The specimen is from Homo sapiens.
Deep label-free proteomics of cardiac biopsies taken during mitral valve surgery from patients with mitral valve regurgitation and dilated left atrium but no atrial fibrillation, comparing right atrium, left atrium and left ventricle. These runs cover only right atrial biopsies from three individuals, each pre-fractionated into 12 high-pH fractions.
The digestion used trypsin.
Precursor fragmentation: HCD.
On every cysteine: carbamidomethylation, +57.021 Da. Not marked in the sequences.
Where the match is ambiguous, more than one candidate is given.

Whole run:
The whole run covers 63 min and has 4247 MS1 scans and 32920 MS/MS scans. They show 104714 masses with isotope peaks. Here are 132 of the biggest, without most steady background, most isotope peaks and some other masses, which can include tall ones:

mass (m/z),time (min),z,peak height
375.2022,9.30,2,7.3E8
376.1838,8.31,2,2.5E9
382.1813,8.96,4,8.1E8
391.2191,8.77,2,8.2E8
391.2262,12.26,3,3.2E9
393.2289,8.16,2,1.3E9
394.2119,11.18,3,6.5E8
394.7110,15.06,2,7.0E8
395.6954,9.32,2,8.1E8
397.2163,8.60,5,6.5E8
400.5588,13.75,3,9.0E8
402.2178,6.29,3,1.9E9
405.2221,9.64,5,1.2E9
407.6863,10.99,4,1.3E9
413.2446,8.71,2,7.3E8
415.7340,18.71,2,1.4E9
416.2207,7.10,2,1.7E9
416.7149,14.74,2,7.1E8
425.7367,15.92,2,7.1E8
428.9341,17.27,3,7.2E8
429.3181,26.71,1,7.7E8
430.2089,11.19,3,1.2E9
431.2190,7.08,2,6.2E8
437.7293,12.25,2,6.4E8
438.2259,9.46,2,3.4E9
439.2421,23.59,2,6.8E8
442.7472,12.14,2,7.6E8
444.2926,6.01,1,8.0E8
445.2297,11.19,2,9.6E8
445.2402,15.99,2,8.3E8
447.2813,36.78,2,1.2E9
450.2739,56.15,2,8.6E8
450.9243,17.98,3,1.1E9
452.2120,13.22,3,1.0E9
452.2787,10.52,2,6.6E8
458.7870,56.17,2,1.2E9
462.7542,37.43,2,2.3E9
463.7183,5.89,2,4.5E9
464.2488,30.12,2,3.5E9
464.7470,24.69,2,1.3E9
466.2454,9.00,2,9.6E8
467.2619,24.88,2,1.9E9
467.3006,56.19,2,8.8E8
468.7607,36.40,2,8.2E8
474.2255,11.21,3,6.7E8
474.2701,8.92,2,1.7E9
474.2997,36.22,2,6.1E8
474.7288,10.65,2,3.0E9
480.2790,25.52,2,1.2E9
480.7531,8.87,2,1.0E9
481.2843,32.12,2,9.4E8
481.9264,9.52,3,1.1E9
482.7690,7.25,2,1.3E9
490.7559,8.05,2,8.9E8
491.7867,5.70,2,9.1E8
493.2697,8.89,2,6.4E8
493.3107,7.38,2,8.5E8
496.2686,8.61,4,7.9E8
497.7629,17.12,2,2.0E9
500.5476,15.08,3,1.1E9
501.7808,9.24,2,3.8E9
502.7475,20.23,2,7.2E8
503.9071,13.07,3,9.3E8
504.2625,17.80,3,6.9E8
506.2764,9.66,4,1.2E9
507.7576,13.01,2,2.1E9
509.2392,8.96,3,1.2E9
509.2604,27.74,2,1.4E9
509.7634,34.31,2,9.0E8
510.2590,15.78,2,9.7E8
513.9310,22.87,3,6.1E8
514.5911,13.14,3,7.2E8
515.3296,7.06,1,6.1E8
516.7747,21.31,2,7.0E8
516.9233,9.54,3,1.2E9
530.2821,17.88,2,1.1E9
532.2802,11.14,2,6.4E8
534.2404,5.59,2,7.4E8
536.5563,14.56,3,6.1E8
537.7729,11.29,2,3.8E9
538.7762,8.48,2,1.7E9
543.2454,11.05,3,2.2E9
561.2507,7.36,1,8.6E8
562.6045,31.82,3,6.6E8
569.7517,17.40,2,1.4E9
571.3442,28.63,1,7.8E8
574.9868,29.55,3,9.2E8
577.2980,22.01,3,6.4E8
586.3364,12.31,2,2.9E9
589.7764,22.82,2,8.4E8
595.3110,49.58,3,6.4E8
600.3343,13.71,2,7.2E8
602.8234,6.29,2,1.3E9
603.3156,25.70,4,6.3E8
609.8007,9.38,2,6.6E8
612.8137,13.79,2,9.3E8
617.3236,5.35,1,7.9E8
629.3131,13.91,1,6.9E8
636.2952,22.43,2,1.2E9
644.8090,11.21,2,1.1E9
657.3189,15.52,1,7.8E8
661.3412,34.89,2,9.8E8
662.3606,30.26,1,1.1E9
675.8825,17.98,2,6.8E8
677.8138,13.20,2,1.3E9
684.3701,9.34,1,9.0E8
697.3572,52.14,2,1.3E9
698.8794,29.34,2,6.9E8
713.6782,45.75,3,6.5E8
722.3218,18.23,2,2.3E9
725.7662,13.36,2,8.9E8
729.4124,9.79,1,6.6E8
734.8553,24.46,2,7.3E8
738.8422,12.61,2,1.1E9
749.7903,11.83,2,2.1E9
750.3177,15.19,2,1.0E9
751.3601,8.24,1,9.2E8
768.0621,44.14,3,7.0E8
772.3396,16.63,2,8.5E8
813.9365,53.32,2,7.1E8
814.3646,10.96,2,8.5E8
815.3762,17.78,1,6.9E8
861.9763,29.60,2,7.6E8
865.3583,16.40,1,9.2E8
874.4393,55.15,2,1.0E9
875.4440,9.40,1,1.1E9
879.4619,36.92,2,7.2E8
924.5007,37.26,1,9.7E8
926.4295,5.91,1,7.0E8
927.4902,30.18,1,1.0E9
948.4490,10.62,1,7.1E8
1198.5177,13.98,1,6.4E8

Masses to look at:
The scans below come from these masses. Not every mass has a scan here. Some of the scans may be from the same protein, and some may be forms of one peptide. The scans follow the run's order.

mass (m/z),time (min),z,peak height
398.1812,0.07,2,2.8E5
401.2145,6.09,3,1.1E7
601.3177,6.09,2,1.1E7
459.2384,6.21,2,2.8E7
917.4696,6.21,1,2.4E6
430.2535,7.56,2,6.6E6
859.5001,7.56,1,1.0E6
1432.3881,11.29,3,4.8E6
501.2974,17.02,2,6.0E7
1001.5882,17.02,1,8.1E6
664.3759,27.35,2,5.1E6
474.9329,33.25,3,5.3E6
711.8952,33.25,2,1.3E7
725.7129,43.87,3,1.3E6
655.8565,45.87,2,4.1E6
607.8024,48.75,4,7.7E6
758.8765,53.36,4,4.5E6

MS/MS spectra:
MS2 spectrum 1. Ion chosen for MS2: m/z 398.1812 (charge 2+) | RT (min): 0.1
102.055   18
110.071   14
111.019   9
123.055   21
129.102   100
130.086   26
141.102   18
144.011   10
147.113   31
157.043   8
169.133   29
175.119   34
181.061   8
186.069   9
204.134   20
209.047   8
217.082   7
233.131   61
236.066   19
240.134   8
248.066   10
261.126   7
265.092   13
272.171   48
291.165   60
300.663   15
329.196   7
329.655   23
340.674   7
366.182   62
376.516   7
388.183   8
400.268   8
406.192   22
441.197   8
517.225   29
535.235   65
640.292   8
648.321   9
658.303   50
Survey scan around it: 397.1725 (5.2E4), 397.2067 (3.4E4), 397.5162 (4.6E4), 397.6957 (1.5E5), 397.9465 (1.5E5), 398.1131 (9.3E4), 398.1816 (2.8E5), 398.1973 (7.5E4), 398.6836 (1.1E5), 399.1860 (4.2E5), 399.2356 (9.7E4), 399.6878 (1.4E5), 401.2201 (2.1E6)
Fragment assignments: 147.113 y1, 204.134 y2, 291.165 y3, 406.192 y4, 535.235 y5, 648.321 y6, 261.126 b2, 129.102 y1-H2O, 130.086 y1-NH3, 388.183 y4-H2O, 517.225 y5-H2O, 441.197 b4-CH4SO, 233.131 a2, 366.182 precursor-CH4SO++, 102.055 immonium E
Best match: M[Oxidation]IEDSGK
Match probability: 0.99
Protein: Dystrobrevin alpha (DTNA, Q9Y4J8)

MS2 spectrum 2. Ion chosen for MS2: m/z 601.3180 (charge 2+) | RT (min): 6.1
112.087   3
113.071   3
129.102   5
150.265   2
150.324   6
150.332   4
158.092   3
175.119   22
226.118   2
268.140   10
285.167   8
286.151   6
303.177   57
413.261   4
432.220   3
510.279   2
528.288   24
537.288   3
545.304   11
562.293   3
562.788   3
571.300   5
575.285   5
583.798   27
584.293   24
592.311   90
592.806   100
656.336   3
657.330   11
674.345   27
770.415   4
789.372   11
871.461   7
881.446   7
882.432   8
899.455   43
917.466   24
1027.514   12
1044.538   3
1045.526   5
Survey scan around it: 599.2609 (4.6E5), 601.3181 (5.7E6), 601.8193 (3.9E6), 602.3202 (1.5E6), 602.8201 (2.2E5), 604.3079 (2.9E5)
Fragment assignments: 175.119 y1, 303.177 y2, 432.220 y3, 545.304 y4, 674.345 y5, 789.372 y6, 917.466 y7, 537.288 y8++, 285.167 b2, 413.261 b3, 528.288 b4, 657.330 b5, 770.415 b6, 899.455 b7, 1027.514 b8, 158.092 y1-NH3, 286.151 y2-NH3, 656.336 y5-H2O, 268.140 b2-NH3, 510.279 b4-H2O, 881.446 b7-H2O, 882.432 b7-NH3, 871.461 a7, 592.311 precursor-H2O++, 592.806 precursor-NH3++, 112.087 immonium R-NH3
Best match: QRKDELEQR
Match probability: 0.99
Protein: Dystrobrevin alpha (DTNA, Q9Y4J8) (or a close relative)

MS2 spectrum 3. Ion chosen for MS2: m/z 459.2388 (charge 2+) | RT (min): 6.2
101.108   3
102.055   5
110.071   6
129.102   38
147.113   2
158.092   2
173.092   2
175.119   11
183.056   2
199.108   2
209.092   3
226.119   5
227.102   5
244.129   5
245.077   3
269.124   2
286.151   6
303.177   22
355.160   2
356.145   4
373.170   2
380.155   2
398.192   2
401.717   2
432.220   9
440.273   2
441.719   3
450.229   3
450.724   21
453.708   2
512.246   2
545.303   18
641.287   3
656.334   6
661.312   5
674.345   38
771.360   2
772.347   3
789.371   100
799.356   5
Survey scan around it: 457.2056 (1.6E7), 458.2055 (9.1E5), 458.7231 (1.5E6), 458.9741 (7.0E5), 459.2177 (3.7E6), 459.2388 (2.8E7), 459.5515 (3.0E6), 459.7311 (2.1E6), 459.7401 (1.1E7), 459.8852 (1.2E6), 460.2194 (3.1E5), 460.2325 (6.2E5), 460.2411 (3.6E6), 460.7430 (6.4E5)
Against scan 2, the neutral mass is about 284.16 Da lighter. The peaks in common include that scan's y1, y2, y3, y4, y5 and y6. Moved by the same mass: that scan's b4 to 244.129 (b2 here), b5 to 373.170 (b3 here).
Fragment assignments: 175.119 y1, 303.177 y2, 432.220 y3, 545.303 y4, 674.345 y5, 789.371 y6, 244.129 b2, 373.170 b3, 158.092 y1-NH3, 286.151 y2-NH3, 656.334 y5-H2O, 771.360 y6-H2O, 772.347 y6-NH3, 226.119 b2-H2O, 227.102 b2-NH3, 355.160 b3-H2O, 356.145 b3-NH3, 101.108 a1, 450.229 precursor-H2O++, 450.724 precursor-NH3++, 245.077 DE internal, 102.055 immonium E
Best match: KDELEQR
Match probability: 0.99
Protein: Dystrobrevin alpha (DTNA, Q9Y4J8) (or a close relative)

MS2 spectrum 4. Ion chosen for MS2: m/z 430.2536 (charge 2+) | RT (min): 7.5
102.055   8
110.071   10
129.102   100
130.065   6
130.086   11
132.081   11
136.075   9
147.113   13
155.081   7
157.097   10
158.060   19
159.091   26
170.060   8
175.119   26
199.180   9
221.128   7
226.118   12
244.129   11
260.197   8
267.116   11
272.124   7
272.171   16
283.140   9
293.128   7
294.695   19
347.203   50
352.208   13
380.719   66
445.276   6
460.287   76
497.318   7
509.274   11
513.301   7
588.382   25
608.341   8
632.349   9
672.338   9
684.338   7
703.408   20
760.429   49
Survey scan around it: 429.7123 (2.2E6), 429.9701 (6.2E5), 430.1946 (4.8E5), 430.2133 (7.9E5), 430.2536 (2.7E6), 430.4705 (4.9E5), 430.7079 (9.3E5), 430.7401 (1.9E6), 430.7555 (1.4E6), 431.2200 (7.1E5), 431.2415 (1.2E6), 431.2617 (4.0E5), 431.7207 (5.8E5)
Fragment assignments: 175.119 y1, 347.203 y3, 460.287 y4, 588.382 y5, 294.695 y5++, 703.408 y6, 352.208 y6++, 760.429 y7, 380.719 y7++, 157.097 b2, 272.124 b3, 513.301 b5, 129.102 a2, 244.129 a3
Best match: VGDKIATR
Match probability: 0.99
Protein: Transketolase (TKT, P29401) (or a close relative)

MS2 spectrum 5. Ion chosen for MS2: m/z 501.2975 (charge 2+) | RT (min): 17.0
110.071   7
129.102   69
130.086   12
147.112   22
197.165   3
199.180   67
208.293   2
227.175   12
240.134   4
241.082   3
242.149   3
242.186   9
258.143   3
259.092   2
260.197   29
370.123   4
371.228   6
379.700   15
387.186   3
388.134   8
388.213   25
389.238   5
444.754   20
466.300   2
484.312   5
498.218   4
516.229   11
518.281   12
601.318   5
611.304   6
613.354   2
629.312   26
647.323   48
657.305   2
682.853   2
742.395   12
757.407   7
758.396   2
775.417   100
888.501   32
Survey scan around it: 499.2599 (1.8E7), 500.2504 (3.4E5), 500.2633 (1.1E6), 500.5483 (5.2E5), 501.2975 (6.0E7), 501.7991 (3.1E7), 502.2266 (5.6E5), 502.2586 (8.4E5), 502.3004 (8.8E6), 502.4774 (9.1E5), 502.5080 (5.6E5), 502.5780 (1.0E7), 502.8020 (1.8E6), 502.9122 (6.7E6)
Fragment assignments: 147.112 y1, 260.197 y2, 389.238 y3, 518.281 y4, 647.323 y5, 775.417 y6, 388.213 y6++, 888.501 y7, 444.754 y7++, 227.175 b2, 484.312 b4, 613.354 b5, 742.395 b6, 129.102 y1-H2O, 130.086 y1-NH3, 242.186 y2-H2O, 371.228 y3-H2O, 629.312 y5-H2O, 757.407 y6-H2O, 758.396 y6-NH3, 379.700 y6-NH3++, 466.300 b4-H2O, 199.180 a2, 240.134 KE-H2O internal, 241.082 EE-H2O internal, 258.143 KE internal, 259.092 EE internal, 370.123 EEE-H2O internal, 387.186 KEE internal, 388.134 EEE internal, 516.229 KEEE internal
Best match: LLKEEELK
Match probability: 0.99
Protein: a variant or close relative of Dystrobrevin alpha (DTNA, Q9Y4J8)

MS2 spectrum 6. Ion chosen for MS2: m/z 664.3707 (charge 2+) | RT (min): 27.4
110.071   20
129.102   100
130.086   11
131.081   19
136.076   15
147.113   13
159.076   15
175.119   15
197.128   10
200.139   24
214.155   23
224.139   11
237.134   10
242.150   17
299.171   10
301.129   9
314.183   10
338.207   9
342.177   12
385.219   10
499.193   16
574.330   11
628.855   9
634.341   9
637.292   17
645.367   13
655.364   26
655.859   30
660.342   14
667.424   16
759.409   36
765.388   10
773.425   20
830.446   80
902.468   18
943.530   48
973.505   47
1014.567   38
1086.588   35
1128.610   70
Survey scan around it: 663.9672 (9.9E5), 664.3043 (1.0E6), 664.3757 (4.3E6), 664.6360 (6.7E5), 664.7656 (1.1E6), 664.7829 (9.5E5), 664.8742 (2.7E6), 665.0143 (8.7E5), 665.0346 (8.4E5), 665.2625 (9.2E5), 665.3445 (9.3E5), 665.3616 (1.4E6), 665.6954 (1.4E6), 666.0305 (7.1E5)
Fragment assignments: 175.119 y1, 660.342 y5, 773.425 y6, 902.468 y7, 973.505 y8, 1086.588 y9, 242.150 b2, 224.139 b2-H2O, 338.207 b3-NH3, 214.155 a2, 655.364 precursor-H2O++, 655.859 precursor-NH3++
Best match: QLIAELENKNR
Match probability: 0.99
Protein: Dystrobrevin alpha (DTNA, Q9Y4J8) (or a close relative)

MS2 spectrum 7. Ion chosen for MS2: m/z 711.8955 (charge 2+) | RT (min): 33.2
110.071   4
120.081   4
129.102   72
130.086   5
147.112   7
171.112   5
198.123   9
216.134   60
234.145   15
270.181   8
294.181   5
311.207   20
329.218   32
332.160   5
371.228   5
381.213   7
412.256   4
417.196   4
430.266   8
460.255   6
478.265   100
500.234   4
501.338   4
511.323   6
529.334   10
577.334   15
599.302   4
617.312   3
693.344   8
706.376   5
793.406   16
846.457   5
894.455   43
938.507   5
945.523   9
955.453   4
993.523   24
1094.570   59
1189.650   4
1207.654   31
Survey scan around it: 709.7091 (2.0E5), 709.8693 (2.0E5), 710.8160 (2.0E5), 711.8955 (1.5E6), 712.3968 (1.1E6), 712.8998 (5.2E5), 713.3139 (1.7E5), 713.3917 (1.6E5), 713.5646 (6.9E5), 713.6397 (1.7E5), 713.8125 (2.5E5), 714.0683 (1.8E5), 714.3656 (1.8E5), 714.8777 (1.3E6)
Fragment assignments: 147.112 y1, 234.145 y2, 381.213 y3, 478.265 y4, 577.334 y5, 706.376 y6, 793.406 y7, 894.455 y8, 993.523 y9, 1094.570 y10, 1207.654 y11, 216.134 b2, 329.218 b3, 430.266 b4, 529.334 b5, 846.457 b8, 945.523 b9, 1189.650 b11, 129.102 y1-H2O, 130.086 y1-NH3, 460.255 y4-H2O, 198.123 b2-H2O, 311.207 b3-H2O, 412.256 b4-H2O, 511.323 b5-H2O, 501.338 a5, 332.160 PFS internal, 417.196 VTSE internal, 120.081 immonium F
Best match: SKITVTSEVPFSK
Match probability: 0.99
Protein: Large ribosomal subunit protein eL22 (RPL22, P35268)

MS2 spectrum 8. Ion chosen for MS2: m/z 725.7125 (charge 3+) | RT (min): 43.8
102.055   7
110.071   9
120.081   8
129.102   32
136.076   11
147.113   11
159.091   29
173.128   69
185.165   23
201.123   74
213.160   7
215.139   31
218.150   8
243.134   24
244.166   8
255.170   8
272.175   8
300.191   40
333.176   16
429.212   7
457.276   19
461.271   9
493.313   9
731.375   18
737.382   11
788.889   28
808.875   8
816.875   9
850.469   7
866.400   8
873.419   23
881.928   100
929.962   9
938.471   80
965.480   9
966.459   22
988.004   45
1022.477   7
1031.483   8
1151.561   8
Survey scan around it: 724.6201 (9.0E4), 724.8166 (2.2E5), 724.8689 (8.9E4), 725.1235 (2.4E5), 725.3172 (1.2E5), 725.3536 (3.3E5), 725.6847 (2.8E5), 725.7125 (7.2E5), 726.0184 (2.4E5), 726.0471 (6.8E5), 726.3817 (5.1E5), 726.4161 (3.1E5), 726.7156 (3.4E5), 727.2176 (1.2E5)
Fragment assignments: 147.113 y1, 333.176 y3, 461.271 y4, 731.375 y12++, 788.889 y13++, 881.928 y14++, 938.471 y15++, 988.004 y16++, 201.123 b2, 300.191 b3, 129.102 y1-H2O, 873.419 y14-NH3++, 929.962 y15-NH3++, 173.128 a2, 185.165 LV-CO internal, 213.160 LV internal, 215.139 LT internal, 102.055 immonium E, 159.091 immonium W
Best match: SLVIWDNDRLTCIQKGEK
Match probability: 0.90
Protein: Retinoid-binding protein 7 (RBP7, Q96R05)
Probable co-eluting peptide: IEWLESHQDADIEDFKAK, 3+, precursor 725.35. Ions: 218.150 y2, 243.134 b2, 429.212 b3, 493.313 y4, 737.382 y6, 850.469 y7, 1151.561 y10

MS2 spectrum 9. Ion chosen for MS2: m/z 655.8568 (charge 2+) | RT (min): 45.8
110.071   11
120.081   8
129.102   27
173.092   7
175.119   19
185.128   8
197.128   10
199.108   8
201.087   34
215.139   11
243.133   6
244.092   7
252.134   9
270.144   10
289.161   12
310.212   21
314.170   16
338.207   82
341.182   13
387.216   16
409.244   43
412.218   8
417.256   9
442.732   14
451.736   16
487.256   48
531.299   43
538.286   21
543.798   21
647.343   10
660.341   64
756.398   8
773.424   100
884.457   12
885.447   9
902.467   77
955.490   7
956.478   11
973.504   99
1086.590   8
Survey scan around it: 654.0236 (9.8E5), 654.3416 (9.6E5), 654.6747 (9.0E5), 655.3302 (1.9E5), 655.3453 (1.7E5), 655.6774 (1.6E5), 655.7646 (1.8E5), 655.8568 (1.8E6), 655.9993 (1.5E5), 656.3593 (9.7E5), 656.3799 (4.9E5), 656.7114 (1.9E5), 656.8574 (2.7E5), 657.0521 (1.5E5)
Relative to scan 6, the neutral mass is about 17.03 Da lighter. Shared peaks include that scan's y1, y5, y6, y7, y8 and y9.
Fragment assignments: 175.119 y1, 289.161 y2, 417.256 y3, 531.299 y4, 660.341 y5, 773.424 y6, 387.216 y6++, 902.467 y7, 451.736 y7++, 973.504 y8, 487.256 y8++, 1086.590 y9, 543.798 y9++, 338.207 b3, 409.244 b4, 538.286 b5, 756.398 y6-NH3, 884.457 y7-H2O, 885.447 y7-NH3, 442.732 y7-H2O++, 955.490 y8-H2O, 956.478 y8-NH3, 197.128 a2, 310.212 a3, 647.343 precursor-NH3++, 173.092 AE-CO internal, 185.128 IA internal, 201.087 AE internal, 215.139 EL-CO internal, 243.133 EL internal, 244.092 EN internal, 314.170 IAE internal
Best match: [Gln->pyro-Glu]-QLIAELENKNR
Match probability: 0.99
Protein: Dystrobrevin alpha (DTNA, Q9Y4J8) (or a close relative)

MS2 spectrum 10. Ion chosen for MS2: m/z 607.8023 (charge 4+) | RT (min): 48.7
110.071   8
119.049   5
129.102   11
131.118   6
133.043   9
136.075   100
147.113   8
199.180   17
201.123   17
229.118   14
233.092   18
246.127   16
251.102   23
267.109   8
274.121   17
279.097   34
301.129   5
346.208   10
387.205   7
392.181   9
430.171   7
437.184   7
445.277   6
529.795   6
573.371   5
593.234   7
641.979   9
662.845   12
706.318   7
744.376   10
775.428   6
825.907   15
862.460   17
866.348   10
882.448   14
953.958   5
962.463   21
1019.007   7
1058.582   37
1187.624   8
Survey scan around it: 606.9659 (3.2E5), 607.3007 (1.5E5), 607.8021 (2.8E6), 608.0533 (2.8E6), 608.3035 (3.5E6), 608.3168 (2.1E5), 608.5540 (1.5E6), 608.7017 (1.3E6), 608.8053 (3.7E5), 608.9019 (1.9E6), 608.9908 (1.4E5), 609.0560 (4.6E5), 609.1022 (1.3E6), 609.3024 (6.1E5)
Fragment assignments: nothing assigned
Best match: unknown

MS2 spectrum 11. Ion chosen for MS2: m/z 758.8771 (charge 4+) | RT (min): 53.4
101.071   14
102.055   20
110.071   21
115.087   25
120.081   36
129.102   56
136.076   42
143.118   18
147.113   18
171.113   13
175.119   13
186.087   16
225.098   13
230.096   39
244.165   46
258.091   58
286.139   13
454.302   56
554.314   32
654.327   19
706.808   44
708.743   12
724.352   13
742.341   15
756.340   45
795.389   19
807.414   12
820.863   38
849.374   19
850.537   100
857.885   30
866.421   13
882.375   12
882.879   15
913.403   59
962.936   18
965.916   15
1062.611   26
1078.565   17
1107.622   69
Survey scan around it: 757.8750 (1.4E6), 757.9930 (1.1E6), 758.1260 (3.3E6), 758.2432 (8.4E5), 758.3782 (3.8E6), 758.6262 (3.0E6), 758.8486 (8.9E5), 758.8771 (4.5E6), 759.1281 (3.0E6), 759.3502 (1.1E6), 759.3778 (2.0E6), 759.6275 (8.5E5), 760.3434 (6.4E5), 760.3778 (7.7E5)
Fragment assignments: 147.113 y1, 244.165 y2, 454.302 y4, 850.537 y8, 1107.622 y10, 554.314 y10++, 706.808 b10++, 756.340 b11++, 820.863 b12++, 849.374 b13++, 913.403 b14++, 962.936 b15++, 129.102 y1-H2O, 186.087 GQ internal, 230.096 PC-CO internal, 258.091 PC internal, 286.139 VEG internal, 654.327 PCPSLV internal, 101.071 immonium Q, 102.055 immonium E, 136.076 immonium Y
Best match: KYCLRECICEVEGQVPCPSLVPLPK at M+1
Match probability: 0.90
Protein: Small ribosomal subunit protein mS25 (MRPS25, P82663)

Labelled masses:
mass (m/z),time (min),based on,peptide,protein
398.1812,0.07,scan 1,M[Oxidation]IEDSGK,DTNA
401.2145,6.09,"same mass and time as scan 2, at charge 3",QRKDELEQR,DTNA (or a close relative)
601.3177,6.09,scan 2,QRKDELEQR,DTNA (or a close relative)
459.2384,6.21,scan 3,KDELEQR,DTNA (or a close relative)
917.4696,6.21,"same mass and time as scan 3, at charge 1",KDELEQR,DTNA (or a close relative)
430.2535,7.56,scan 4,VGDKIATR,TKT (or a close relative)
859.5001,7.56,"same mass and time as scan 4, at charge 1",VGDKIATR,TKT (or a close relative)
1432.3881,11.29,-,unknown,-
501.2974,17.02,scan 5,LLKEEELK,a variant or close relative of DTNA
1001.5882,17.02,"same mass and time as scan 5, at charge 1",LLKEEELK,a variant or close relative of DTNA
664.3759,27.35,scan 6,QLIAELENKNR,DTNA (or a close relative)
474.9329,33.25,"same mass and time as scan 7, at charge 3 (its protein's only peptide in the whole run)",SKITVTSEVPFSK,RPL22 (rests on one peptide)
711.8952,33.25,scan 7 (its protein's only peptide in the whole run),SKITVTSEVPFSK,RPL22 (rests on one peptide)
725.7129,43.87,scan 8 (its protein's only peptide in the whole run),SLVIWDNDRLTCIQKGEK,RBP7 (rests on one peptide)
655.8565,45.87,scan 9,[Gln->pyro-Glu]-QLIAELENKNR,DTNA (or a close relative)
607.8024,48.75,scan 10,unknown,-
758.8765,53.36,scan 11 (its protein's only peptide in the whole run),KYCLRECICEVEGQVPCPSLVPLPK at M+1,MRPS25 (rests on one peptide)

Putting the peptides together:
- Scans 1, 2, 3, 5, 6 and 9: 5 peptides of Dystrobrevin alpha (DTNA, Q9Y4J8) or of its close relatives.